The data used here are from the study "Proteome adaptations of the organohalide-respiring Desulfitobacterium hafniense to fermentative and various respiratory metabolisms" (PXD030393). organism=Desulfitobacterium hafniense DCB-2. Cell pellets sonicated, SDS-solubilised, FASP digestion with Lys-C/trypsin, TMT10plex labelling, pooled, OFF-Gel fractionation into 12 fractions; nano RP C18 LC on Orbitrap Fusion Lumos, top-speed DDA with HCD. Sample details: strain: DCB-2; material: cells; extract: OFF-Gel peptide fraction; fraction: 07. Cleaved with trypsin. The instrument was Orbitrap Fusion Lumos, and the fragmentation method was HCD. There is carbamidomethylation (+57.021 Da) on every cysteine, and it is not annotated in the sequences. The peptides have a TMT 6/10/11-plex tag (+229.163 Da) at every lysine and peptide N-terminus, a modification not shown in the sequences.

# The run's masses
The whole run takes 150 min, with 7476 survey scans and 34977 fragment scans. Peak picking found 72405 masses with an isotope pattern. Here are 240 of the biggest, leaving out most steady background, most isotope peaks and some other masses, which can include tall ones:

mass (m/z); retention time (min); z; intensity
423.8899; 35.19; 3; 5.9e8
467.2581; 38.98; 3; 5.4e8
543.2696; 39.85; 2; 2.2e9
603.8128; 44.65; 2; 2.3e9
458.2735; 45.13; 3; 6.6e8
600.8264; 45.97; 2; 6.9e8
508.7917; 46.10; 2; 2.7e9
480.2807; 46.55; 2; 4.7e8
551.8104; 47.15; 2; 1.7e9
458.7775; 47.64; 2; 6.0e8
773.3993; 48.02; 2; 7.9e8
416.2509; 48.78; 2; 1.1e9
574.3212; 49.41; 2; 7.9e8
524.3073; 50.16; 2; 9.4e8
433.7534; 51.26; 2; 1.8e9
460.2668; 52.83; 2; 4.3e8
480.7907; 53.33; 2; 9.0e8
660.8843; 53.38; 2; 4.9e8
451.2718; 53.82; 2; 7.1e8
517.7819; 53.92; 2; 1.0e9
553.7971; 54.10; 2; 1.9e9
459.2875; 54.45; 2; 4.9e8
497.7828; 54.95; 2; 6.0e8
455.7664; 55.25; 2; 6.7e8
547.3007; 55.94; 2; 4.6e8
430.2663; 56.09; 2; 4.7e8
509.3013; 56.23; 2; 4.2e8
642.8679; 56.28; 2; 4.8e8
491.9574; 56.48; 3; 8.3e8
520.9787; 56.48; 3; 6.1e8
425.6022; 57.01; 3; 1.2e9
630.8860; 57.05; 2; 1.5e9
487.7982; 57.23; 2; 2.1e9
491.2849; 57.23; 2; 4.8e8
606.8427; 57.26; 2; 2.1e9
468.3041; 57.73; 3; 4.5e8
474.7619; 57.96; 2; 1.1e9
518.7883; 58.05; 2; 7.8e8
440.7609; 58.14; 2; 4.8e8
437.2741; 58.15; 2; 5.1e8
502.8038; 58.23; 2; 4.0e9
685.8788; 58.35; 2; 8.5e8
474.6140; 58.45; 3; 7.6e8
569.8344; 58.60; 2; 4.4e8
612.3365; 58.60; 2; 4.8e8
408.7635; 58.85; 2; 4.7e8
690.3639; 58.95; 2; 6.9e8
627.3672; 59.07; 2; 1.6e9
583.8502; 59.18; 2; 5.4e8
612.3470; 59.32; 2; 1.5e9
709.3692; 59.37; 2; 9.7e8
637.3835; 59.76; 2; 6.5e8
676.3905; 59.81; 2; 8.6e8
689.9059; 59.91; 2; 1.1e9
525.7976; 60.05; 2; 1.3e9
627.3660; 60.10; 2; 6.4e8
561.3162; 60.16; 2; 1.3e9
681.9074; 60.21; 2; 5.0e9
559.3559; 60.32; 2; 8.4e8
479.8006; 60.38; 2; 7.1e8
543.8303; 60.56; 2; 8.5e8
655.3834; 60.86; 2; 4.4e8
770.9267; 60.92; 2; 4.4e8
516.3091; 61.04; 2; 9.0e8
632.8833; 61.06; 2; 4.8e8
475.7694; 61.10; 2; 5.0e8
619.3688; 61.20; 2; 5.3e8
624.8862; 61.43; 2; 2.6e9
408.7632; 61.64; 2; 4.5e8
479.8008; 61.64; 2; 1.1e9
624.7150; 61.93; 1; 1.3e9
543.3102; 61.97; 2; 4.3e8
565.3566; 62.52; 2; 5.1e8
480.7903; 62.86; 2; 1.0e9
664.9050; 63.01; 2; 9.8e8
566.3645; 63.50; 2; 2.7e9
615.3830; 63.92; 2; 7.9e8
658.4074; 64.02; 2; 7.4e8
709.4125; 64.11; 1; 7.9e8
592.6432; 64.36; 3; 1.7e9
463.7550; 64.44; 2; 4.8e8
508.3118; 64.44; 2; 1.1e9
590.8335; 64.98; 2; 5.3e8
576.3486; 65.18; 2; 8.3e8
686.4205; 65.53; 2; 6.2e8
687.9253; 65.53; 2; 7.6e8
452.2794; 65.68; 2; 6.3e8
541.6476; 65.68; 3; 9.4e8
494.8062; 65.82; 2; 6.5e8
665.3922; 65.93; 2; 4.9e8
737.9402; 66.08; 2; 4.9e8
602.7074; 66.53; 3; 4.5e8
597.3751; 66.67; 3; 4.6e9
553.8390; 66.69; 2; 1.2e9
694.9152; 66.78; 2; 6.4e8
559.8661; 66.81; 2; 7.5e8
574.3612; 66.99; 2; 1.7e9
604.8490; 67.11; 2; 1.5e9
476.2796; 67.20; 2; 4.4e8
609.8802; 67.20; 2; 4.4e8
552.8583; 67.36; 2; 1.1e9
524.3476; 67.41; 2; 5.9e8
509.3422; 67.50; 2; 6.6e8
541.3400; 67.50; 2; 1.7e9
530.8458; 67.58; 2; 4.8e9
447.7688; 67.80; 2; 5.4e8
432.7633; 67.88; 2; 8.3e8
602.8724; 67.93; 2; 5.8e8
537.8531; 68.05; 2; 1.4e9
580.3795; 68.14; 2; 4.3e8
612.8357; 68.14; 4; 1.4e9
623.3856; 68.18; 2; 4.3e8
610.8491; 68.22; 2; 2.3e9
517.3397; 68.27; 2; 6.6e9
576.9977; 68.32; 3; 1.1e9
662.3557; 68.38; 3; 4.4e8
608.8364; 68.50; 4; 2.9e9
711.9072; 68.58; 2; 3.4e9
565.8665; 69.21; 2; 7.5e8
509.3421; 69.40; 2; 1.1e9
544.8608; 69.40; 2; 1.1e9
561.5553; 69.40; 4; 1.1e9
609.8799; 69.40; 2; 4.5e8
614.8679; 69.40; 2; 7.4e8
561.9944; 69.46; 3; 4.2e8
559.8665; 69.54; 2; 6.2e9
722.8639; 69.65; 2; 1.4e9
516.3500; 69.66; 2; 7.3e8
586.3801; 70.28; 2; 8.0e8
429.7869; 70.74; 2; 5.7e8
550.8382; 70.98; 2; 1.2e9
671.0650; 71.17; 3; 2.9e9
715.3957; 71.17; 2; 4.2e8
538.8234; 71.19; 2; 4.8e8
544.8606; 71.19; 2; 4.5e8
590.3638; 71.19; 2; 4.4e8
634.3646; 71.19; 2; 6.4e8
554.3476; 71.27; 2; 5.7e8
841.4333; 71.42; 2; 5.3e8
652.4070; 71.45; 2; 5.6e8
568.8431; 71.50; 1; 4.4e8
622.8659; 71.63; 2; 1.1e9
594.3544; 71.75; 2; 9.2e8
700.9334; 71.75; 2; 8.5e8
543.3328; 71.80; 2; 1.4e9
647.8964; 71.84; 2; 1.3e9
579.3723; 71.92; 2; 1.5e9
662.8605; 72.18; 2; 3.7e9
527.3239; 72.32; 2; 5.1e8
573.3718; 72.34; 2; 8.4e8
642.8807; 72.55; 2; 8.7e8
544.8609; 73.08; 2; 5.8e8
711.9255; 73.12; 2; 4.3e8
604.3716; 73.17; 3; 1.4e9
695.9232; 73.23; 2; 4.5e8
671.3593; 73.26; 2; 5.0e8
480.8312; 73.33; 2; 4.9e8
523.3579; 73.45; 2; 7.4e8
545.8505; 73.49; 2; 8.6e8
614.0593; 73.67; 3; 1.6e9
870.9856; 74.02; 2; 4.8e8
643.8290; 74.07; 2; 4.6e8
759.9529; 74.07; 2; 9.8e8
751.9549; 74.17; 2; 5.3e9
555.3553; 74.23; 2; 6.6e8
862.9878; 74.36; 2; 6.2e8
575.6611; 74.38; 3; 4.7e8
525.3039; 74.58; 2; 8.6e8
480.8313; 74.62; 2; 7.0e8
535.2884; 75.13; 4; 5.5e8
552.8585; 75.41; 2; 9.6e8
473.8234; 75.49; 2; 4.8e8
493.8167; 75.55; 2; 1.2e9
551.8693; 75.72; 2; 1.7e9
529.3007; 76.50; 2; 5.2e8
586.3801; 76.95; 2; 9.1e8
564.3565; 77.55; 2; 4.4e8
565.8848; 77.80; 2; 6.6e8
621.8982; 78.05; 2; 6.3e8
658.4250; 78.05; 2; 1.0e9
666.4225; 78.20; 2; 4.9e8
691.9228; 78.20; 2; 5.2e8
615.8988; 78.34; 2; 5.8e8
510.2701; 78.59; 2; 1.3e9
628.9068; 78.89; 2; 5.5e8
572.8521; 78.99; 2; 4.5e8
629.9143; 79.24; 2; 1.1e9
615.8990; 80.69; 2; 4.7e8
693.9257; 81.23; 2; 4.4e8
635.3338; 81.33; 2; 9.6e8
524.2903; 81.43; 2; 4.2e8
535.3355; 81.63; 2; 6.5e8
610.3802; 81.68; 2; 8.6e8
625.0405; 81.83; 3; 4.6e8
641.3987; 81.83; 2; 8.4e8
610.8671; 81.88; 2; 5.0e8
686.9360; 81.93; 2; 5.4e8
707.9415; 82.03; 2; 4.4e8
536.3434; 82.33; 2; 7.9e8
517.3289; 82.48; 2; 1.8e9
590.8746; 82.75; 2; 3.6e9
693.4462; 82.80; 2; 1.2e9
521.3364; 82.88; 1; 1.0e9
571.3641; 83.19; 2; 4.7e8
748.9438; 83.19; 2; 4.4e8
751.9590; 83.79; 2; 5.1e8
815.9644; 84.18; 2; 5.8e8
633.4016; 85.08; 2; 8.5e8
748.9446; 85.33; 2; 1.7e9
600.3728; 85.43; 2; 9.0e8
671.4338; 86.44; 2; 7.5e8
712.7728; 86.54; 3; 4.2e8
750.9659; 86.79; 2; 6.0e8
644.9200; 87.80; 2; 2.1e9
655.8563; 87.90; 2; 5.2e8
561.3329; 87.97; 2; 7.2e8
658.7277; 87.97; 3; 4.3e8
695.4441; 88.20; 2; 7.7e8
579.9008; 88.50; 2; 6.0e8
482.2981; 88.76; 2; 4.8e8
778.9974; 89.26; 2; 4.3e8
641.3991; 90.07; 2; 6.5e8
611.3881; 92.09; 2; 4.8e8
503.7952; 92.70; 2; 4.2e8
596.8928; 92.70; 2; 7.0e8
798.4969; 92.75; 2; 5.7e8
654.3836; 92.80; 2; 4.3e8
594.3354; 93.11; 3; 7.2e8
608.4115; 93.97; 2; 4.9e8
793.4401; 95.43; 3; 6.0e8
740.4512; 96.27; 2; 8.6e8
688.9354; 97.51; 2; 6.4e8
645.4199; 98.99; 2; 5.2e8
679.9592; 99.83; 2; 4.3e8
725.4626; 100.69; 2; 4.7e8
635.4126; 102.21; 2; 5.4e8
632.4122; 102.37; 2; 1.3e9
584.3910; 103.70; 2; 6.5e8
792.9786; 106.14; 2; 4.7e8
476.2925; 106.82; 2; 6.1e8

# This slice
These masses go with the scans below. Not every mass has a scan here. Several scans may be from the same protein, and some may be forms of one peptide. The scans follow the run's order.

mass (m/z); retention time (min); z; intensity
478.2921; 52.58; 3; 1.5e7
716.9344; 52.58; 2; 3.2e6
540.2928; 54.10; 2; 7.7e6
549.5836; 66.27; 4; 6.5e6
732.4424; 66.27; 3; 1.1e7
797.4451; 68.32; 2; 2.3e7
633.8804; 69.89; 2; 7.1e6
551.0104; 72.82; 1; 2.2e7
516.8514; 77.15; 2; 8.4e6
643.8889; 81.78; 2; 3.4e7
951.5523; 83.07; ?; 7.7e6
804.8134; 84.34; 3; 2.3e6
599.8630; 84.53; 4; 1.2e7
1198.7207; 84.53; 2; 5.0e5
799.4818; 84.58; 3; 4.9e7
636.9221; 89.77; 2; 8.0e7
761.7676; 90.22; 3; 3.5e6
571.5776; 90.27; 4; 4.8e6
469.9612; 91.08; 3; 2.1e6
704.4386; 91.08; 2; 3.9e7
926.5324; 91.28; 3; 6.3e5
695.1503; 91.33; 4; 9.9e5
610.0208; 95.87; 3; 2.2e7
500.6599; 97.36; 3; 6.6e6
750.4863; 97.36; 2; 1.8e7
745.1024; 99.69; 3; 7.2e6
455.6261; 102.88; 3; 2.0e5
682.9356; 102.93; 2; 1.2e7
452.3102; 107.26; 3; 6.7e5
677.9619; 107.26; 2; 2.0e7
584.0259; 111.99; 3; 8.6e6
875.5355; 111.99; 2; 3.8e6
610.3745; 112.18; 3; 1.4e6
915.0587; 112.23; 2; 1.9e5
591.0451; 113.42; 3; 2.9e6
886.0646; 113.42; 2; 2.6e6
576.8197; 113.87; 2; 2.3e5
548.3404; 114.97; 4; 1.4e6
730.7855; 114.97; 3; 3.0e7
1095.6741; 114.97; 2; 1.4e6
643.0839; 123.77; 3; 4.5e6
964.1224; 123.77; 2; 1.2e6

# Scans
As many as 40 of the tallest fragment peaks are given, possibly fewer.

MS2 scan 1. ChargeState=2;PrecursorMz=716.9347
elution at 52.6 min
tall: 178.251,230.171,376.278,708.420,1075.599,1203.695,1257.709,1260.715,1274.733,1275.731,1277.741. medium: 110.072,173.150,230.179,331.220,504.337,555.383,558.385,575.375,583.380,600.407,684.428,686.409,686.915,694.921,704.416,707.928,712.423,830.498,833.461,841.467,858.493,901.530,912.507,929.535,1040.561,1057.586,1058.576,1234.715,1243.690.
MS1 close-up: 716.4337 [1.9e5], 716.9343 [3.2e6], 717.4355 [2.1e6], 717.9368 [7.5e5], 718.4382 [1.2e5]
Peptide: TLREEAQK
Confidence: confident, 99%
Also possible: none
Peak labels: 376.278 = y1 | 504.337 = y2 | 575.375 = y3 | 704.416 = y4 | 833.461 = y5 | 331.220 = b1 | 600.407 = b3 | 858.493 = b5 | 929.535 = b6 | 1057.586 = b7 | 686.409 = y4-H2O | 583.380 = b3-NH3 | 712.423 = b4-NH3 | 841.467 = b5-NH3 | 912.507 = b6-NH3 | 1040.561 = b7-NH3 | 830.498 = a5 | 901.530 = a6 | 707.928 = prec-H2O 2+ | 708.420 = prec-NH3 2+ | 230.171 = intact tag

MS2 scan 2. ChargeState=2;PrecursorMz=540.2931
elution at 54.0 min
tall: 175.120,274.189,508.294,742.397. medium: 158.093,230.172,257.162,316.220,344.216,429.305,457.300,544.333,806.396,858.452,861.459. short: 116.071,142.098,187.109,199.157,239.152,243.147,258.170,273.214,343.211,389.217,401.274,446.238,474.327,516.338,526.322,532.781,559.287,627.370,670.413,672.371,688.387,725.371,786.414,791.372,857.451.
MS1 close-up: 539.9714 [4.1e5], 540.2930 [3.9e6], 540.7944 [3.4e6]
Peptide: NISM[+15.9949]DVR
Confidence: confident, 99%
Also possible: none
Peak labels: 175.120 = y1 | 274.189 = y2 | 389.217 = y3 | 344.216 = b1 | 457.300 = b2 | 544.333 = b3 | 806.396 = b5 | 158.093 = y1-NH3 | 257.162 = y2-NH3 | 559.287 = y5-CH4SO | 672.371 = y6-CH4SO | 526.322 = b3-H2O | 627.370 = b4-CH4SO | 742.397 = b5-CH4SO | 316.220 = a1 | 429.305 = a2 | 516.338 = a3 | 508.294 = prec-CH4SO 2+ | 230.172 = intact tag

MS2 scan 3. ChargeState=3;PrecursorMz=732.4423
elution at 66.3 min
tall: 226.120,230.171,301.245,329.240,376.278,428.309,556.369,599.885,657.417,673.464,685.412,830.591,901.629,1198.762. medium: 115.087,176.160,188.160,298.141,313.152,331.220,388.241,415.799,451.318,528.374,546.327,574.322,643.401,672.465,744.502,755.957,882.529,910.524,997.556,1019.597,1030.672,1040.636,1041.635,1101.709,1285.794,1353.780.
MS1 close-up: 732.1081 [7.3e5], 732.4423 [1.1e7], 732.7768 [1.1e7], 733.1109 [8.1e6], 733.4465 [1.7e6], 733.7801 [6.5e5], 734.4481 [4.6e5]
Peptide: VVQEPQSPAEAPKK
Confidence: confident, 99%
Also possible: none
Peak labels: 376.278 = y1 | 830.591 = y3 | 415.799 = y3 2+ | 901.629 = y4 | 451.318 = y4 2+ | 1030.672 = y5 | 1101.709 = y6 | 1198.762 = y7 | 599.885 = y7 2+ | 1285.794 = y8 | 643.401 = y8 2+ | 755.957 = y10 2+ | 329.240 = b1 | 428.309 = b2 | 556.369 = b3 | 685.412 = b4 | 910.524 = b6 | 997.556 = b7 | 301.245 = a1 | 528.374 = a3 | 657.417 = a4 | 882.529 = a6 | 226.120 = int(PQ) | 298.141 = int(PAE) | 313.152 = int(PQS) | 230.171 = intact tag

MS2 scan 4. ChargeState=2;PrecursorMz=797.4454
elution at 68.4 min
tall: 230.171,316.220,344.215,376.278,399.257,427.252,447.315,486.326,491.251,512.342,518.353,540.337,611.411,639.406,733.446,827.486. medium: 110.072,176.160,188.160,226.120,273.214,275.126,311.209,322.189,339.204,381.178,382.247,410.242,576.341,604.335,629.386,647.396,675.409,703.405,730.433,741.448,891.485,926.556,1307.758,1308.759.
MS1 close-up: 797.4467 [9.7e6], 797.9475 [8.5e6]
Peptide: NM[+15.9949]IVPM[+15.9949]EAAK
Confidence: confident, 99%
Also possible: none
Peak labels: 376.278 = y1 | 447.315 = y2 | 518.353 = y3 | 647.396 = y4 | 891.485 = y6 | 344.215 = b1 | 491.251 = b2 | 604.335 = b3 | 703.405 = b4 | 629.386 = y4-H2O | 730.433 = y5-CH4SO | 827.486 = y6-CH4SO | 926.556 = y7-CH4SO | 427.252 = b2-CH4SO | 540.337 = b3-CH4SO | 639.406 = b4-CH4SO | 316.220 = a1 | 576.341 = a3 | 675.409 = a4 | 230.171 = intact tag

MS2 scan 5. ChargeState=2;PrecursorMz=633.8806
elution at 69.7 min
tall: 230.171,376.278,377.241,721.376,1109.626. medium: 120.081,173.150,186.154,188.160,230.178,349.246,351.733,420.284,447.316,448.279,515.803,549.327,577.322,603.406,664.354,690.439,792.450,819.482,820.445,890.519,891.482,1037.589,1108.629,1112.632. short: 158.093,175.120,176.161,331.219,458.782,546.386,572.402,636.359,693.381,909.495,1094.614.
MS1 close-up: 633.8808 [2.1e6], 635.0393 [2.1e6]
Peptide: FAESGVAK
Confidence: confident, 99%
Also possible: none
Peak labels: 376.278 = y1 | 447.316 = y2 | 546.386 = y3 | 603.406 = y4 | 690.439 = y5 | 819.482 = y6 | 890.519 = y7 | 377.241 = b1 | 448.279 = b2 | 577.322 = b3 | 664.354 = b4 | 721.376 = b5 | 820.445 = b6 | 891.482 = b7 | 349.246 = a1 | 420.284 = a2 | 549.327 = a3 | 636.359 = a4 | 693.381 = a5 | 792.450 = a6 | 120.081 = imm F | 230.171 = intact tag

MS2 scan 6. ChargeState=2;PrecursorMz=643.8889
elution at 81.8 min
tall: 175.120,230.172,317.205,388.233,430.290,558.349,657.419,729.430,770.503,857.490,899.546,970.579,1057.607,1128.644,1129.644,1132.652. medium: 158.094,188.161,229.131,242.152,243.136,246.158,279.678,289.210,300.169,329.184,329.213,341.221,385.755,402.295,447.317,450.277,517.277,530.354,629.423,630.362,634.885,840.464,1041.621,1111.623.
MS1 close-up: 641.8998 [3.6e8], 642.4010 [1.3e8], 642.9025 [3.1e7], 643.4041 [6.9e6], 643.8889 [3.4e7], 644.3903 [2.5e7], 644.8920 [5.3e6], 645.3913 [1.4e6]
Peptide: SLQVIEAAAR
Confidence: confident, 99%
Also possible: none
Peak labels: 175.120 = y1 | 246.158 = y2 | 388.233 = y4 | 517.277 = y5 | 630.362 = y6 | 729.430 = y7 | 857.490 = y8 | 317.205 = b1 | 430.290 = b2 | 558.349 = b3 | 657.419 = b4 | 770.503 = b5 | 899.546 = b6 | 970.579 = b7 | 1041.621 = b8 | 158.094 = y1-NH3 | 229.131 = y2-NH3 | 300.169 = y3-NH3 | 840.464 = y8-NH3 | 289.210 = a1 | 402.295 = a2 | 530.354 = a3 | 629.423 = a4 | 634.885 = prec-H2O 2+ | 242.152 = int(LQ) | 243.136 = int(IE) | 341.221 = int(LQV) | 230.172 = intact tag

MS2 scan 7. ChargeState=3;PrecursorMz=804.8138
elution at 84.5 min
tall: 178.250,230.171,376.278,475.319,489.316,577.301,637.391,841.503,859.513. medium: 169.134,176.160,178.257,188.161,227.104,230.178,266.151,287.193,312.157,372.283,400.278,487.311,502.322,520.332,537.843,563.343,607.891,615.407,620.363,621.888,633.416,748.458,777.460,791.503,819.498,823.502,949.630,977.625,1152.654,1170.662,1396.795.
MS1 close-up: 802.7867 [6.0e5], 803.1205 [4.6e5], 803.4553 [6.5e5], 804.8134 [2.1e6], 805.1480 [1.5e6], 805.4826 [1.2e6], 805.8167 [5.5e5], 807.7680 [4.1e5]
Peptide: not identified

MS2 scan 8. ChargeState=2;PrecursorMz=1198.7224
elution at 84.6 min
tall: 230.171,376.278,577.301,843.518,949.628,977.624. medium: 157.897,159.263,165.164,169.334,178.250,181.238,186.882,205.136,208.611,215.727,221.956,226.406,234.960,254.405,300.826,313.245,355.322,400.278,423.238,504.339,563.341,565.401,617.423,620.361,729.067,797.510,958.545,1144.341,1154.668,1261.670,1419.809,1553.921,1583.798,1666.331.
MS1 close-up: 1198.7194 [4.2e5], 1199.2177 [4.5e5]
Peptide: GLYGKPPAPVDPEIQK
Confidence: confident, 99%
Also possible: none
Peak labels: 376.278 = y1 | 504.339 = y2 | 617.423 = y3 | 843.518 = y5 | 958.545 = y6 | 1154.668 = y8 | 1419.809 = y11 | 400.278 = b2 | 563.341 = b3 | 620.361 = b4 | 977.624 = b5 | 1553.921 = b11 | 949.628 = a5 | 577.301 = int(PPAPVD) | 230.171 = intact tag

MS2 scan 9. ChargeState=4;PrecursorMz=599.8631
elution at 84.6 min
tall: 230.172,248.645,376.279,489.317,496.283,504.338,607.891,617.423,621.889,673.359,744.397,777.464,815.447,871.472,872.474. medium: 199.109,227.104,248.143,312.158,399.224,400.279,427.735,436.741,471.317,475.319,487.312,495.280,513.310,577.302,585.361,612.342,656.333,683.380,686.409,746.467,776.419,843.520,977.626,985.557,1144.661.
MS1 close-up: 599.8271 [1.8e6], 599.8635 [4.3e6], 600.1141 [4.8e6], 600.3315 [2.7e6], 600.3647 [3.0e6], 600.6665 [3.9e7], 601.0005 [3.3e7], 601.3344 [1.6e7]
The same neutral mass as scan 8, at another charge and at about the same time. Shared peaks include that scan's b2, b5, y1, y2, y3 and y5.
Peptide: GLYGKPPAPVDPEIQK
Confidence: confident, 99%
Also possible: none
Peak labels: 376.279 = y1 | 504.338 = y2 | 617.423 = y3 | 746.467 = y4 | 843.520 = y5 | 400.279 = b2 | 977.626 = b5 | 489.317 = b5 2+ | 621.889 = b8 2+ | 777.464 = b11 2+ | 487.312 = y2-NH3 | 312.158 = int(PVD) | 577.302 = int(PPAPVD) | 230.172 = intact tag

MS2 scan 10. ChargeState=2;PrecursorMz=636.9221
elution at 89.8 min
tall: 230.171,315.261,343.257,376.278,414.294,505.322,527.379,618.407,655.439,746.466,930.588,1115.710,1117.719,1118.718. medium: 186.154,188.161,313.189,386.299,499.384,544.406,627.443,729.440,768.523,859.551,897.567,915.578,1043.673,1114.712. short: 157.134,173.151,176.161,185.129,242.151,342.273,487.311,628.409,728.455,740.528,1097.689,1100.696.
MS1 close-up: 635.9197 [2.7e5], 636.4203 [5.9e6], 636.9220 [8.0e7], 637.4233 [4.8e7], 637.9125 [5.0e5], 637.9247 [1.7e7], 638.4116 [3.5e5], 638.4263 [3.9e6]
Peptide: IALQIEK
Confidence: confident, 99%
Also possible: none
Peak labels: 376.278 = y1 | 505.322 = y2 | 618.407 = y3 | 746.466 = y4 | 859.551 = y5 | 930.588 = y6 | 343.257 = b1 | 414.294 = b2 | 527.379 = b3 | 655.439 = b4 | 768.523 = b5 | 897.567 = b6 | 487.311 = y2-H2O | 728.455 = y4-H2O | 729.440 = y4-NH3 | 315.261 = a1 | 386.299 = a2 | 499.384 = a3 | 627.443 = a4 | 740.528 = a5 | 628.409 = prec-NH3 2+ | 157.134 = int(AL-CO) | 185.129 = int(AL) | 242.151 = int(LQ) | 313.189 = int(ALQ) | 230.171 = intact tag

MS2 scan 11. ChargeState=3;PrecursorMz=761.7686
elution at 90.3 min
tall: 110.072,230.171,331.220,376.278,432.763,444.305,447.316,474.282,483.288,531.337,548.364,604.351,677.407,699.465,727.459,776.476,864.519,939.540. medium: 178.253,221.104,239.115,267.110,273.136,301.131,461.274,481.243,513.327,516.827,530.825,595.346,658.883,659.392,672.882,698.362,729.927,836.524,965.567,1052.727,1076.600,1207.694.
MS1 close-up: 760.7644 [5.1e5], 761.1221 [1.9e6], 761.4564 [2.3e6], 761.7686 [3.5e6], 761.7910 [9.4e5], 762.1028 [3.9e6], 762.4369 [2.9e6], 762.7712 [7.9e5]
Peptide: TISPVHTLEHYVETAK
Confidence: confident, 99%
Also possible: none
Peak labels: 376.278 = y1 | 447.316 = y2 | 548.364 = y3 | 677.407 = y4 | 776.476 = y5 | 939.540 = y6 | 1076.600 = y7 | 331.220 = b1 | 444.305 = b2 | 531.337 = b3 | 727.459 = b5 | 864.519 = b6 | 432.763 = b6 2+ | 965.567 = b7 | 483.288 = b7 2+ | 1207.694 = b9 | 604.351 = b9 2+ | 672.882 = b10 2+ | 659.392 = y4-H2O | 513.327 = b3-H2O | 474.282 = b7-H2O 2+ | 530.825 = b8-H2O 2+ | 595.346 = b9-H2O 2+ | 699.465 = a5 | 836.524 = a6 | 221.104 = int(HT-H2O) | 239.115 = int(HT) | 267.110 = int(EH) | 273.136 = int(HY-CO) | 301.131 = int(HY) | 481.243 = int(HTLE) | 110.072 = imm H | 230.171 = intact tag

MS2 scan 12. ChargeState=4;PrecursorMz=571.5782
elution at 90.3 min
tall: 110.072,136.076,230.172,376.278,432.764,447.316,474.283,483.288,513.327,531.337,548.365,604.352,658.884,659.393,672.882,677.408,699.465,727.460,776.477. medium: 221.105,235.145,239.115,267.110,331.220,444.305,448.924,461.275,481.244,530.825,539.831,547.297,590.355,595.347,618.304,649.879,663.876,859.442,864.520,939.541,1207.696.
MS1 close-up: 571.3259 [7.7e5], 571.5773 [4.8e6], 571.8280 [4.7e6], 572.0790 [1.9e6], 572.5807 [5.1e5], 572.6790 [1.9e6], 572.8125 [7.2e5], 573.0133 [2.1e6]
Same neutral mass as scan 11, at another charge and at about the same time. The peaks in common include scan 11's b9 2+, b10 2+, y1, y2, y3, y4, y5 and y6.
Peptide: TISPVHTLEHYVETAK
Confidence: confident, 99%
Also possible: none
Peak labels: 376.278 = y1 | 447.316 = y2 | 548.365 = y3 | 677.408 = y4 | 776.477 = y5 | 939.541 = y6 | 331.220 = b1 | 444.305 = b2 | 531.337 = b3 | 727.460 = b5 | 864.520 = b6 | 432.764 = b6 2+ | 483.288 = b7 2+ | 539.831 = b8 2+ | 1207.696 = b9 | 604.352 = b9 2+ | 672.882 = b10 2+ | 448.924 = b10 3+ | 659.393 = y4-H2O | 513.327 = b3-H2O | 474.283 = b7-H2O 2+ | 530.825 = b8-H2O 2+ | 595.347 = b9-H2O 2+ | 663.876 = b10-H2O 2+ | 699.465 = a5 | 221.105 = int(HT-H2O) | 239.115 = int(HT) | 267.110 = int(EH) | 481.244 = int(HTLE) | 110.072 = imm H | 136.076 = imm Y | 230.172 = intact tag

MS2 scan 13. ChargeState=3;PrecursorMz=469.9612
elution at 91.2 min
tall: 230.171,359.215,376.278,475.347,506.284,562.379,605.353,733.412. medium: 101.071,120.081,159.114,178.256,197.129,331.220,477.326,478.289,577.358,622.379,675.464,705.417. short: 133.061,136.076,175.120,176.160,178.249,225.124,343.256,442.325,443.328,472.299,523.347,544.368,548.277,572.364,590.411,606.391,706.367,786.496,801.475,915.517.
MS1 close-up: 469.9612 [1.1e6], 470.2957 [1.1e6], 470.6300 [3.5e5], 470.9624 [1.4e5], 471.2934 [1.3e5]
Peptide: EFVQLSVK
Confidence: confident, 99%
Also possible: none
Peak labels: 376.278 = y1 | 475.347 = y2 | 562.379 = y3 | 675.464 = y4 | 359.215 = b1 | 506.284 = b2 | 605.353 = b3 | 733.412 = b4 | 544.368 = y3-H2O | 786.496 = y5-NH3 | 915.517 = b6-H2O | 331.220 = a1 | 478.289 = a2 | 577.358 = a3 | 705.417 = a4 | 101.071 = imm Q | 120.081 = imm F | 230.171 = intact tag

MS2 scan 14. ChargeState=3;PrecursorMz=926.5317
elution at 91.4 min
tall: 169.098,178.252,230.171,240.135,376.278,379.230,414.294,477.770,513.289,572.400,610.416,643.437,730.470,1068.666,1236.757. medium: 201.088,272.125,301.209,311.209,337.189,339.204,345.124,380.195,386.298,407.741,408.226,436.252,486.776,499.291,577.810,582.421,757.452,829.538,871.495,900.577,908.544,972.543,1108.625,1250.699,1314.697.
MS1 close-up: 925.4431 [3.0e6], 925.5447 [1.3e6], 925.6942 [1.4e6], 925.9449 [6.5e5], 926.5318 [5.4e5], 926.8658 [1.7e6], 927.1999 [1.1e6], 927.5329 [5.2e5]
Peptide: ALPVM[+15.9949]GGTAEAAVQPAPAAVSAPVK
Confidence: confident, 99%
Also possible: none
Peak labels: 376.278 = y1 | 572.400 = y3 | 643.437 = y4 | 730.470 = y5 | 829.538 = y6 | 900.577 = y7 | 1068.666 = y9 | 1236.757 = y11 | 301.209 = b1 | 414.294 = b2 | 610.416 = b4 | 757.452 = b5 | 871.495 = b7 | 972.543 = b8 | 1314.697 = b12 | 908.544 = b8-CH4SO | 1108.625 = b10-CH4SO | 1250.699 = b12-CH4SO | 386.298 = a2 | 582.421 = a4 | 169.098 = int(PA) | 201.088 = int(AE) | 240.135 = int(APA) | 272.125 = int(AEA) | 337.189 = int(PAPA) | 339.204 = int(PAAV) | 408.226 = int(PAPAA) | 230.171 = intact tag

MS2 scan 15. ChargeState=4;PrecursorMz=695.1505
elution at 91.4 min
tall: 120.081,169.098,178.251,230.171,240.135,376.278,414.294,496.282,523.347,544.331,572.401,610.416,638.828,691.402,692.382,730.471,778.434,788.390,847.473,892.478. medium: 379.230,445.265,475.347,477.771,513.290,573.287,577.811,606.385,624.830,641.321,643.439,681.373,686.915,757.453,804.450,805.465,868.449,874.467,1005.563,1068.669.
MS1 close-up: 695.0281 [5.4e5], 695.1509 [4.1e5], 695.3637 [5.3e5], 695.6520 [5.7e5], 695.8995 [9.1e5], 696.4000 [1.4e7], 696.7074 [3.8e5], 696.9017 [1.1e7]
The same neutral mass as scan 14, at another charge and at about the same time. The peaks in common include that scan's b2, b4, b5, y1, y3, y4, y5 and y9.
Peptide: ALPVM[+15.9949]GGTAEAAVQPAPAAVSAPVK
Confidence: probable, 90%
Also possible: none
Peak labels: 376.278 = y1 | 475.347 = y2 | 572.401 = y3 | 643.439 = y4 | 730.471 = y5 | 1068.669 = y9 | 414.294 = b2 | 610.416 = b4 | 757.453 = b5 | 240.135 = int(APA) | 230.171 = intact tag

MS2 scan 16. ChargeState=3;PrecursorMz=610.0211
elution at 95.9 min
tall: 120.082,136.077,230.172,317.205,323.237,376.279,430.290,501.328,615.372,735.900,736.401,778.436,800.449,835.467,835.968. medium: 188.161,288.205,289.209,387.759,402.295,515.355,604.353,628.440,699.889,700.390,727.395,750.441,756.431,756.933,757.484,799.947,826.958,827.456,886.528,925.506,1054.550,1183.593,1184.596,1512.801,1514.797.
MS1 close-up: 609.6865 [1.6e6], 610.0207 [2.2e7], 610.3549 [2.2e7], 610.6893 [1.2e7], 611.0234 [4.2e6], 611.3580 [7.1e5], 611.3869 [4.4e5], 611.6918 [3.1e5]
Peptide: SIANYFEELRK
Confidence: confident, 99%
Also possible: none
Peak labels: 376.279 = y1 | 323.237 = y3 2+ | 387.759 = y4 2+ | 699.889 = y9 2+ | 756.431 = y10 2+ | 317.205 = b1 | 430.290 = b2 | 501.328 = b3 | 615.372 = b4 | 778.436 = b5 | 925.506 = b6 | 1054.550 = b7 | 1183.593 = b8 | 515.355 = y2-NH3 | 628.440 = y3-NH3 | 757.484 = y4-NH3 | 886.528 = y5-NH3 | 289.209 = a1 | 402.295 = a2 | 750.441 = a5 | 604.353 = prec-NH3 3+ | 120.082 = imm F | 136.077 = imm Y | 230.172 = intact tag | 700.390 = y9 2+ M+1 | 1184.596 = b8 M+1

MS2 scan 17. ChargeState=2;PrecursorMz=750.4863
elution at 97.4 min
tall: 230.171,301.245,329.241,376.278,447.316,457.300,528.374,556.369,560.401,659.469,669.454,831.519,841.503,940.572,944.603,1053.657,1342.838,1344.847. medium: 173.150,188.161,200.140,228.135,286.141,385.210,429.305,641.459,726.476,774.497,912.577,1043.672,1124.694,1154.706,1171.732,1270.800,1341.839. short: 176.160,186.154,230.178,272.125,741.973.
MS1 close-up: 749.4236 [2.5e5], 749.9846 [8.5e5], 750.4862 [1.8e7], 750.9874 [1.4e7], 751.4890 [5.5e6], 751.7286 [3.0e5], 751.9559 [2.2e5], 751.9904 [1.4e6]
Peptide: VQVIGDVIAK
Confidence: confident, 99%
Also possible: none
Peak labels: 376.278 = y1 | 447.316 = y2 | 560.401 = y3 | 659.469 = y4 | 774.497 = y5 | 831.519 = y6 | 944.603 = y7 | 1043.672 = y8 | 1171.732 = y9 | 329.241 = b1 | 457.300 = b2 | 556.369 = b3 | 669.454 = b4 | 726.476 = b5 | 841.503 = b6 | 940.572 = b7 | 1053.657 = b8 | 1124.694 = b9 | 641.459 = y4-H2O | 1154.706 = y9-NH3 | 301.245 = a1 | 429.305 = a2 | 528.374 = a3 | 912.577 = a7 | 741.973 = prec-NH3 2+ | 200.140 = int(QV-CO) | 228.135 = int(QV) | 272.125 = int(GDV) | 286.141 = int(IGD) | 385.210 = int(VIGD) | 230.171 = intact tag

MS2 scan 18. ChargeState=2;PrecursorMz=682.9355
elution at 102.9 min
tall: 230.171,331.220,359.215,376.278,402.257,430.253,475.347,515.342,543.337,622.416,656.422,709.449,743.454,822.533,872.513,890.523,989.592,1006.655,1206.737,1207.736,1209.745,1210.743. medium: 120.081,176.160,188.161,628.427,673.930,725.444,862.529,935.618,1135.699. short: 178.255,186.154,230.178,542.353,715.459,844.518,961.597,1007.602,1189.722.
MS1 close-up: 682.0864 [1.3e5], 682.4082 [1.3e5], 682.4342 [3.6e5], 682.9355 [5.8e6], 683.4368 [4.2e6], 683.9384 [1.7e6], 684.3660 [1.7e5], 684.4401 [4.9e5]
Peptide: EAILSFVK
Confidence: confident, 99%
Also possible: none
Peak labels: 376.278 = y1 | 475.347 = y2 | 622.416 = y3 | 709.449 = y4 | 822.533 = y5 | 935.618 = y6 | 1006.655 = y7 | 359.215 = b1 | 430.253 = b2 | 543.337 = b3 | 656.422 = b4 | 743.454 = b5 | 890.523 = b6 | 989.592 = b7 | 725.444 = b5-H2O | 872.513 = b6-H2O | 331.220 = a1 | 402.257 = a2 | 515.342 = a3 | 628.427 = a4 | 715.459 = a5 | 862.529 = a6 | 961.597 = a7 | 673.930 = prec-H2O 2+ | 120.081 = imm F | 230.171 = intact tag

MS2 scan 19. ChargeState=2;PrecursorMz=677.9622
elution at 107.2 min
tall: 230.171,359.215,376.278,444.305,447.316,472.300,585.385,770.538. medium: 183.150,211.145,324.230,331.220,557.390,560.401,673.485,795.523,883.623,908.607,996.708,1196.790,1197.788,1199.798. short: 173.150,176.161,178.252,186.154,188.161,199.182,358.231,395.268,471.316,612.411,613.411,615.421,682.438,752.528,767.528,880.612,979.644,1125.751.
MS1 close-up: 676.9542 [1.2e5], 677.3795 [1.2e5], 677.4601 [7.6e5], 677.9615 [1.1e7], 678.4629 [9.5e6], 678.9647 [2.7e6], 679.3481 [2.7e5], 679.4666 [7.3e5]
Peptide: ELIPLIAK
Confidence: confident, 99%
Also possible: none
Peak labels: 376.278 = y1 | 447.316 = y2 | 560.401 = y3 | 673.485 = y4 | 770.538 = y5 | 883.623 = y6 | 996.708 = y7 | 359.215 = b1 | 472.300 = b2 | 585.385 = b3 | 682.438 = b4 | 795.523 = b5 | 908.607 = b6 | 979.644 = b7 | 331.220 = a1 | 444.305 = a2 | 557.390 = a3 | 767.528 = a5 | 880.612 = a6 | 183.150 = int(IP-CO) | 211.145 = int(IP) | 324.230 = int(LIP) | 395.268 = int(PLIA) | 230.171 = intact tag

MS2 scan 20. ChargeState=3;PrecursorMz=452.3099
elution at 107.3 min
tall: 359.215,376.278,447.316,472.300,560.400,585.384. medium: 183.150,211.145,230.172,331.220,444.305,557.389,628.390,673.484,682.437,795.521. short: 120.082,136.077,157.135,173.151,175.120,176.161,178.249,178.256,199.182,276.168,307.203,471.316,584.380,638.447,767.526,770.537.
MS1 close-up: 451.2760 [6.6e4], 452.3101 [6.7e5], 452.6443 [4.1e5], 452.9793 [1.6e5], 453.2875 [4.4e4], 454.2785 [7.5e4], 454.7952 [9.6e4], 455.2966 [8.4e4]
The same neutral mass as scan 19, in a different charge state and at about the same time. Shared peaks include scan 19's b3, b4, b5, y1, y2, y3, y4 and y5.
Peptide: ELIPLIAK
Confidence: confident, 99%
Also possible: none
Peak labels: 376.278 = y1 | 447.316 = y2 | 560.400 = y3 | 673.484 = y4 | 770.537 = y5 | 359.215 = b1 | 472.300 = b2 | 585.384 = b3 | 682.437 = b4 | 795.521 = b5 | 331.220 = a1 | 444.305 = a2 | 557.389 = a3 | 767.526 = a5 | 183.150 = int(IP-CO) | 211.145 = int(IP) | 230.172 = intact tag

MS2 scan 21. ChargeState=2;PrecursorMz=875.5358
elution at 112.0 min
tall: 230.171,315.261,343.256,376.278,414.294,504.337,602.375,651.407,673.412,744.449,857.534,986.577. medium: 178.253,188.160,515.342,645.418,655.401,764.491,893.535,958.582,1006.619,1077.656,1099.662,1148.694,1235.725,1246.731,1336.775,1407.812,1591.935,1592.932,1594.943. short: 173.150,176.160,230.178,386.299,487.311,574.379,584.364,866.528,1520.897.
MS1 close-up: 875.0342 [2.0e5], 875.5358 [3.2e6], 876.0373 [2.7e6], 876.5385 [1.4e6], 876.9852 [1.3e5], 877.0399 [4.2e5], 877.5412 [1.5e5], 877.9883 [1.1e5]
Peptide: IATSAALELFQK
Confidence: confident, 99%
Also possible: none
Peak labels: 376.278 = y1 | 504.337 = y2 | 651.407 = y3 | 764.491 = y4 | 893.535 = y5 | 1006.619 = y6 | 1077.656 = y7 | 1148.694 = y8 | 1235.725 = y9 | 1336.775 = y10 | 1407.812 = y11 | 343.256 = b1 | 414.294 = b2 | 515.342 = b3 | 602.375 = b4 | 673.412 = b5 | 744.449 = b6 | 857.534 = b7 | 986.577 = b8 | 1099.662 = b9 | 1246.731 = b10 | 487.311 = y2-NH3 | 584.364 = b4-H2O | 655.401 = b5-H2O | 315.261 = a1 | 386.299 = a2 | 574.379 = a4 | 645.418 = a5 | 958.582 = a8 | 866.528 = prec-H2O 2+ | 230.171 = intact tag

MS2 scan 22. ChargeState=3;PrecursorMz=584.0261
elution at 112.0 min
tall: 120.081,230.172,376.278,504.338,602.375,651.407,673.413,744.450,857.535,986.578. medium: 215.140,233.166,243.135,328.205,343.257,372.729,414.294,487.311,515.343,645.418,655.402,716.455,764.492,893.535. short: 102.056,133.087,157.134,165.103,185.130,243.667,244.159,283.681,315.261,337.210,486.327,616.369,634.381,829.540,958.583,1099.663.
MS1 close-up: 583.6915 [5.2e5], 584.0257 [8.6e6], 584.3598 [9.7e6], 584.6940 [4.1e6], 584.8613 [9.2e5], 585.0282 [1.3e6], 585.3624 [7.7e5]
Same neutral mass as scan 21, in a different charge state and at about the same time. Recurring here: scan 21's b7, b8, b9, y1, y2, y3, y4 and y5.
Peptide: IATSAALELFQK
Confidence: confident, 99%
Also possible: none
Peak labels: 376.278 = y1 | 504.338 = y2 | 651.407 = y3 | 764.492 = y4 | 893.535 = y5 | 343.257 = b1 | 414.294 = b2 | 515.343 = b3 | 602.375 = b4 | 673.413 = b5 | 744.450 = b6 | 857.535 = b7 | 986.578 = b8 | 1099.663 = b9 | 486.327 = y2-H2O | 487.311 = y2-NH3 | 244.159 = y2-NH3 2+ | 634.381 = y3-NH3 | 655.402 = b5-H2O | 315.261 = a1 | 645.418 = a5 | 716.455 = a6 | 829.540 = a7 | 958.583 = a8 | 157.134 = int(AL-CO) | 185.130 = int(AL) | 215.140 = int(LE-CO) | 243.135 = int(LE) | 102.056 = imm E | 120.081 = imm F | 230.172 = intact tag

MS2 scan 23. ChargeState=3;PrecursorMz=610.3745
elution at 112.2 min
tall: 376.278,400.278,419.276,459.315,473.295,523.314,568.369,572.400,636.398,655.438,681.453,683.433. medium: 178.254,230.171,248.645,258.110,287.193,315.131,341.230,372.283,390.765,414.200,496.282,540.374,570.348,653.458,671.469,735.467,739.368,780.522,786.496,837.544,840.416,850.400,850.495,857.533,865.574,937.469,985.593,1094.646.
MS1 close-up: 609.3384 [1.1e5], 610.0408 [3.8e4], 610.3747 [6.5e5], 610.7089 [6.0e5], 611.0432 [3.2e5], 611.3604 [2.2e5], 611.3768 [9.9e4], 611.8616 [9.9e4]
Peptide: GIPAIVGAADVLM[+15.9949]K
Confidence: confident, 99%
Also possible: none
Peak labels: 376.278 = y1 | 523.314 = y2 | 636.398 = y3 | 735.467 = y4 | 850.495 = y5 | 287.193 = b1 | 400.278 = b2 | 568.369 = b4 | 681.453 = b5 | 780.522 = b6 | 837.544 = b7 | 1094.646 = b10 | 459.315 = y2-CH4SO | 572.400 = y3-CH4SO | 671.469 = y4-CH4SO | 786.496 = y5-CH4SO | 857.533 = y6-CH4SO | 985.593 = y8-CH4SO | 372.283 = a2 | 540.374 = a4 | 653.458 = a5 | 258.110 = int(AAD) | 315.131 = int(GAAD) | 230.171 = intact tag

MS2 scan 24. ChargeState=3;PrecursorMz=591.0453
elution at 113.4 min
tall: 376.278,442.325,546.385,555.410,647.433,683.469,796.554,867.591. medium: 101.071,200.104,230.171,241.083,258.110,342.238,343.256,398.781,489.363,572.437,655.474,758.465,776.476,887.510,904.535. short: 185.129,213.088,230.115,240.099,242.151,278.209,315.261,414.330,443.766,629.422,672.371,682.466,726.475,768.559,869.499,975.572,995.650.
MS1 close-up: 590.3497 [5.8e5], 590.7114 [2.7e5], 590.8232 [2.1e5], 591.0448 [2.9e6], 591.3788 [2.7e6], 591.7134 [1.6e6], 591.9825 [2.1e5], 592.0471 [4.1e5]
Peptide: LVLQLAQETGIK
Confidence: confident, 99%
Also possible: none
Peak labels: 376.278 = y1 | 489.363 = y2 | 546.385 = y3 | 647.433 = y4 | 776.476 = y5 | 904.535 = y6 | 975.572 = y7 | 343.256 = b1 | 442.325 = b2 | 555.410 = b3 | 683.469 = b4 | 796.554 = b5 | 867.591 = b6 | 995.650 = b7 | 629.422 = y4-H2O | 758.465 = y5-H2O | 887.510 = y6-NH3 | 443.766 = y6-H2O 2+ | 315.261 = a1 | 414.330 = a2 | 655.474 = a4 | 768.559 = a5 | 185.129 = int(LA) | 200.104 = int(AQ) | 230.115 = int(QE-CO) | 240.099 = int(QE-H2O) | 242.151 = int(LQ) | 258.110 = int(QE) | 101.071 = imm Q | 230.171 = intact tag

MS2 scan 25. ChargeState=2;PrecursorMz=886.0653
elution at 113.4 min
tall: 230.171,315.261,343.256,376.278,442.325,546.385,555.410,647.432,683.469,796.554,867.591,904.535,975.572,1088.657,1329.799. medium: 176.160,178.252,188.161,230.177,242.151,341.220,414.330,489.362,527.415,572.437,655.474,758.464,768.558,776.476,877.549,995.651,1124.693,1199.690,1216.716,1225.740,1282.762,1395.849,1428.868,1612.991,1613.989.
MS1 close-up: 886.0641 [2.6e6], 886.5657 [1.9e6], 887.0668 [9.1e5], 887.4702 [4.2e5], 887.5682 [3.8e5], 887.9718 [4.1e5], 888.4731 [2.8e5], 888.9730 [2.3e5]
Same neutral mass as scan 24, at another charge and at about the same time. The peaks in common include scan 24's b7, y1, y2, y3, y4, y5, y6 and y7.
Peptide: LVLQLAQETGIK
Confidence: confident, 99%
Also possible: none
Peak labels: 376.278 = y1 | 489.362 = y2 | 546.385 = y3 | 647.432 = y4 | 776.476 = y5 | 904.535 = y6 | 975.572 = y7 | 1088.657 = y8 | 1216.716 = y9 | 1329.799 = y10 | 1428.868 = y11 | 343.256 = b1 | 442.325 = b2 | 555.410 = b3 | 683.469 = b4 | 796.554 = b5 | 867.591 = b6 | 995.651 = b7 | 1124.693 = b8 | 1225.740 = b9 | 1282.762 = b10 | 1395.849 = b11 | 758.464 = y5-H2O | 1199.690 = y9-NH3 | 315.261 = a1 | 414.330 = a2 | 527.415 = a3 | 655.474 = a4 | 768.558 = a5 | 877.549 = prec-NH3 2+ | 242.151 = int(LQ) | 341.220 = int(VLQ) | 230.171 = intact tag

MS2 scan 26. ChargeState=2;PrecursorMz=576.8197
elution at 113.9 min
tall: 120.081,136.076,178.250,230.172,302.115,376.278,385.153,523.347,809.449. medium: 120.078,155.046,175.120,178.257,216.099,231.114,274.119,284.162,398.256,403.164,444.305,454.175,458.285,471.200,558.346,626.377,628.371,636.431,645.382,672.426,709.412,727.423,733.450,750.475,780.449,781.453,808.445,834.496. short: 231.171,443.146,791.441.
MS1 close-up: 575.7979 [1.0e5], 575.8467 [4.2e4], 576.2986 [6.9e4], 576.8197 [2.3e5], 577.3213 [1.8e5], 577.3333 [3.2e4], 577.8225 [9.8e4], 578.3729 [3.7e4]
Peptide: no peptide assigned

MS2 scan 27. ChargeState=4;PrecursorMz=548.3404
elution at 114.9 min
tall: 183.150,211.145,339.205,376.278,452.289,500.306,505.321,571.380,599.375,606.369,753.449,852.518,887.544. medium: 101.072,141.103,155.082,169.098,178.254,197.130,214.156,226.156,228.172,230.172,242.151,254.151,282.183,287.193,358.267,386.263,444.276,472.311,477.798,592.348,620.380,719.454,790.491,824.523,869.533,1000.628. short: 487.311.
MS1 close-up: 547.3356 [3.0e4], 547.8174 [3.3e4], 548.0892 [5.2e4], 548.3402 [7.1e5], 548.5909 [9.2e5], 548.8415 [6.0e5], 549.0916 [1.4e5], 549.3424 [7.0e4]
Peptide: GVNVPGVPIQLPAITEK
Confidence: confident, 99%
Also possible: none
Peak labels: 376.278 = y1 | 505.321 = y2 | 606.369 = y3 | 719.454 = y4 | 790.491 = y5 | 887.544 = y6 | 444.276 = y6 2+ | 1000.628 = y7 | 287.193 = b1 | 386.263 = b2 | 500.306 = b3 | 599.375 = b4 | 753.449 = b6 | 852.518 = b7 | 487.311 = y2-H2O | 869.533 = y6-H2O | 358.267 = a2 | 472.311 = a3 | 571.380 = a4 | 824.523 = a7 | 141.103 = int(PA-CO) | 155.082 = int(PG) | 169.098 = int(PA) | 183.150 = int(PI-CO) | 197.130 = int(VP) | 211.145 = int(PI) | 214.156 = int(IQ-CO) | 242.151 = int(IQ) | 254.151 = int(VPG) | 282.183 = int(LPA) | 339.205 = int(PIQ) | 452.289 = int(PIQL) | 592.348 = int(PGVPIQ) | 620.380 = int(PIQLPA) | 101.072 = imm Q | 230.172 = intact tag

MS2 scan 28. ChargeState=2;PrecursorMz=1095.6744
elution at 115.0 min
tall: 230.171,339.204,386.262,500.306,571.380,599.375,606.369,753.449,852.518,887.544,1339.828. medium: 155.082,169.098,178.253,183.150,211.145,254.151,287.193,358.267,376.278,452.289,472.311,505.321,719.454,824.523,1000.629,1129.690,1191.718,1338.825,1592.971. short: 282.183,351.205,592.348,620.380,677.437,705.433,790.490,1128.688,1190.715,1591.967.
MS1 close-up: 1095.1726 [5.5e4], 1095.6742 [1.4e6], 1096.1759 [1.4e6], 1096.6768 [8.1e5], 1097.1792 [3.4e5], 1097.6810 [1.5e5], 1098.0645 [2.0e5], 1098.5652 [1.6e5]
The same neutral mass as scan 27, in a different charge state and at about the same time. Recurring here: scan 27's b7, y1, y2, y3, y4, y5, y6 and y7.
Peptide: GVNVPGVPIQLPAITEK
Confidence: confident, 99%
Also possible: none
Peak labels: 376.278 = y1 | 505.321 = y2 | 606.369 = y3 | 719.454 = y4 | 790.490 = y5 | 887.544 = y6 | 1000.629 = y7 | 1128.688 = y8 | 1338.825 = y10 | 1591.967 = y13 | 287.193 = b1 | 386.262 = b2 | 500.306 = b3 | 599.375 = b4 | 753.449 = b6 | 852.518 = b7 | 1190.715 = b10 | 358.267 = a2 | 472.311 = a3 | 571.380 = a4 | 824.523 = a7 | 155.082 = int(PG) | 169.098 = int(PA) | 183.150 = int(PI-CO) | 211.145 = int(PI) | 254.151 = int(VPG) | 282.183 = int(LPA) | 339.204 = int(PIQ) | 351.205 = int(PGVP) | 452.289 = int(PIQL) | 592.348 = int(PGVPIQ) | 620.380 = int(PIQLPA) | 230.171 = intact tag | 1339.828 = y10 M+1

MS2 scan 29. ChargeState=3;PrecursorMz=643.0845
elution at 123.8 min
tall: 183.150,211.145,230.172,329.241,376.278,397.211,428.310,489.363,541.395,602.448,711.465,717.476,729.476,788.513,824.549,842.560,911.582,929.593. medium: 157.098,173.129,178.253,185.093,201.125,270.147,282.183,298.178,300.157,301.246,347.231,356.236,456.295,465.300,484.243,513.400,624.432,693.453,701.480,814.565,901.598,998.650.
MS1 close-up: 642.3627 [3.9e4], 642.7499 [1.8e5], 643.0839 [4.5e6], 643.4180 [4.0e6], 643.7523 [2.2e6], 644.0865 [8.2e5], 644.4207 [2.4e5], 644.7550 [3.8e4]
Peptide: VVITSISPLADLIK
Confidence: confident, 99%
Also possible: none
Peak labels: 376.278 = y1 | 489.363 = y2 | 602.448 = y3 | 717.476 = y4 | 788.513 = y5 | 901.598 = y6 | 998.650 = y7 | 329.241 = b1 | 428.310 = b2 | 541.395 = b3 | 729.476 = b5 | 842.560 = b6 | 929.593 = b7 | 624.432 = b4-H2O | 711.465 = b5-H2O | 824.549 = b6-H2O | 911.582 = b7-H2O | 301.246 = a1 | 513.400 = a3 | 701.480 = a5 | 814.565 = a6 | 157.098 = int(SP-CO) | 173.129 = int(SI-CO) | 183.150 = int(PL-CO) | 185.093 = int(SP) | 201.125 = int(SI) | 211.145 = int(PL) | 282.183 = int(PLA) | 298.178 = int(ISP) | 300.157 = int(LAD) | 397.211 = int(PLAD) | 230.172 = intact tag

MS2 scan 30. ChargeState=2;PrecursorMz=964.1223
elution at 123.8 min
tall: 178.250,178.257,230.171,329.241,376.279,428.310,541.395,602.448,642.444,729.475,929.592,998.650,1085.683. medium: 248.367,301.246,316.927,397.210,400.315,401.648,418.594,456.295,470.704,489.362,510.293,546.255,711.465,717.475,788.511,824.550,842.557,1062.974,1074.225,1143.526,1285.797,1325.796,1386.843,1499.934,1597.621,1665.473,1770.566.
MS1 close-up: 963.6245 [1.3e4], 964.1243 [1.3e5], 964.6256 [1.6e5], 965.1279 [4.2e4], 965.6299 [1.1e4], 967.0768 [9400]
Same neutral mass as scan 29, at another charge and at about the same time. Shared peaks include scan 29's b6, b7, y1, y2, y3, y4, y5 and y7.
Peptide: VVITSISPLADLIK
Confidence: confident, 99%
Also possible: none
Peak labels: 376.279 = y1 | 489.362 = y2 | 602.448 = y3 | 717.475 = y4 | 788.511 = y5 | 998.650 = y7 | 1085.683 = y8 | 1285.797 = y10 | 1386.843 = y11 | 1499.934 = y12 | 329.241 = b1 | 428.310 = b2 | 541.395 = b3 | 642.444 = b4 | 729.475 = b5 | 842.557 = b6 | 929.592 = b7 | 1325.796 = b11 | 711.465 = b5-H2O | 824.550 = b6-H2O | 301.246 = a1 | 400.315 = a2 | 397.210 = int(PLAD) | 510.293 = int(PLADL) | 230.171 = intact tag

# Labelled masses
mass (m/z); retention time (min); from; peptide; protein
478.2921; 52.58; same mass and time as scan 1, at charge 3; TLREEAQK; Pyruvate kinase (B8FWG8)
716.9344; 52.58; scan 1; TLREEAQK; Pyruvate kinase (B8FWG8)
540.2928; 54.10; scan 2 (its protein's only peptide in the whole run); NISM[+15.9949]DVR; Uroporphyrinogen decarboxylase (URO-D) domain-containing protein (B8FSB3) (rests on one peptide)
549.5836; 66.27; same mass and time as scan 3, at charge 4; VVQEPQSPAEAPKK; Acetyl-CoA carboxylase, biotin carboxyl carrier protein (B8FQ65)
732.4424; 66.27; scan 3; VVQEPQSPAEAPKK; Acetyl-CoA carboxylase, biotin carboxyl carrier protein (B8FQ65)
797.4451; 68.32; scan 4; NM[+15.9949]IVPM[+15.9949]EAAK; Acetyl-CoA carboxylase, biotin carboxyl carrier protein (B8FQ65)
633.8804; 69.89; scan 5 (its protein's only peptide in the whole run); FAESGVAK; Transcriptional regulator, LysR family (B8FQH9) (rests on one peptide)
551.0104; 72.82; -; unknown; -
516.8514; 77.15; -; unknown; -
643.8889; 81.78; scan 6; SLQVIEAAAR; Agmatinase (B8FZG3)
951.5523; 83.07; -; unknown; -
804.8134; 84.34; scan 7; unknown; -
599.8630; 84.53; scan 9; GLYGKPPAPVDPEIQK; Acetyl-CoA carboxylase, biotin carboxyl carrier protein (B8FQ65)
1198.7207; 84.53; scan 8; GLYGKPPAPVDPEIQK; Acetyl-CoA carboxylase, biotin carboxyl carrier protein (B8FQ65)
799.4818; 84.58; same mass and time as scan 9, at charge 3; GLYGKPPAPVDPEIQK; Acetyl-CoA carboxylase, biotin carboxyl carrier protein (B8FQ65)
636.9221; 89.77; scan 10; IALQIEK; Pyruvate kinase (B8FWG8)
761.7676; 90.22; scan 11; TISPVHTLEHYVETAK; Acetyl-CoA carboxylase, biotin carboxyl carrier protein (B8FQ65)
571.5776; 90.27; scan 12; TISPVHTLEHYVETAK; Acetyl-CoA carboxylase, biotin carboxyl carrier protein (B8FQ65)
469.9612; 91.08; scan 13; EFVQLSVK; Acetyl-CoA carboxylase, biotin carboxyl carrier protein (B8FQ65)
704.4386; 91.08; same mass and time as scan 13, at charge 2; EFVQLSVK; Acetyl-CoA carboxylase, biotin carboxyl carrier protein (B8FQ65)
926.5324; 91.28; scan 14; ALPVM[+15.9949]GGTAEAAVQPAPAAVSAPVK; Acetyl-CoA carboxylase, biotin carboxyl carrier protein (B8FQ65)
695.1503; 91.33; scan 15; ALPVM[+15.9949]GGTAEAAVQPAPAAVSAPVK; Acetyl-CoA carboxylase, biotin carboxyl carrier protein (B8FQ65)
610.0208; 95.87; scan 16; SIANYFEELRK; Acetyl-CoA carboxylase, biotin carboxyl carrier protein (B8FQ65)
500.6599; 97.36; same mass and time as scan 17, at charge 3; VQVIGDVIAK; Pyruvate kinase (B8FWG8)
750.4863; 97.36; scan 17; VQVIGDVIAK; Pyruvate kinase (B8FWG8)
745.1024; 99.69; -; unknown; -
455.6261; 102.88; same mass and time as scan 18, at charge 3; EAILSFVK; Agmatinase (B8FZG3)
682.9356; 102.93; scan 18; EAILSFVK; Agmatinase (B8FZG3)
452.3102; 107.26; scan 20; ELIPLIAK; Pyruvate kinase (B8FWG8)
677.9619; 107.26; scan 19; ELIPLIAK; Pyruvate kinase (B8FWG8)
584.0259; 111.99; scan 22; IATSAALELFQK; Pyruvate kinase (B8FWG8)
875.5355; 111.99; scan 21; IATSAALELFQK; Pyruvate kinase (B8FWG8)
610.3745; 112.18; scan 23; GIPAIVGAADVLM[+15.9949]K; Pyruvate kinase (B8FWG8)
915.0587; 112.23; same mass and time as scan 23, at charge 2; GIPAIVGAADVLM[+15.9949]K; Pyruvate kinase (B8FWG8)
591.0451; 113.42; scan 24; LVLQLAQETGIK; Periplasmic solute binding protein (B8FYU8)
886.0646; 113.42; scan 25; LVLQLAQETGIK; Periplasmic solute binding protein (B8FYU8)
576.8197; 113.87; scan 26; unknown; -
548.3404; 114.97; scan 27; GVNVPGVPIQLPAITEK; Pyruvate kinase (B8FWG8)
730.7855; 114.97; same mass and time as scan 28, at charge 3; GVNVPGVPIQLPAITEK; Pyruvate kinase (B8FWG8)
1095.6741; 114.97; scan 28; GVNVPGVPIQLPAITEK; Pyruvate kinase (B8FWG8)
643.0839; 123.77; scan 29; VVITSISPLADLIK; Periplasmic solute binding protein (B8FYU8)
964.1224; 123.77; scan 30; VVITSISPLADLIK; Periplasmic solute binding protein (B8FYU8)

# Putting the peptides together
- Scans 1, 10, 17, 19, 20, 21, 22, 23, 27 and 28: 7 peptides of Pyruvate kinase (Dhaf_2755, B8FWG8). These scans cover residues 49-56, 156-172, 329-335, 463-472, 487-498, 510-517 and 540-553 of its 577 residues.
- Scans 3, 4, 8, 9, 11, 12, 13, 14, 15 and 16: 7 peptides of Acetyl-CoA carboxylase, biotin carboxyl carrier protein (Dhaf_3508, B8FQ65). These scans cover residues 100-107, 124-133, 146-161, 265-275, 371-386 and 505-543 of its 621 residues.
- Scans 6 and 18: 2 peptides of Agmatinase (Dhaf_0178, B8FZG3). These scans cover residues 85-94 and 278-285 of its 285 residues.
- Scans 24, 25, 29 and 30: 2 peptides of Periplasmic solute binding protein (Dhaf_2998, B8FYU8). These scans cover residues 39-52 and 282-293 of its 328 residues.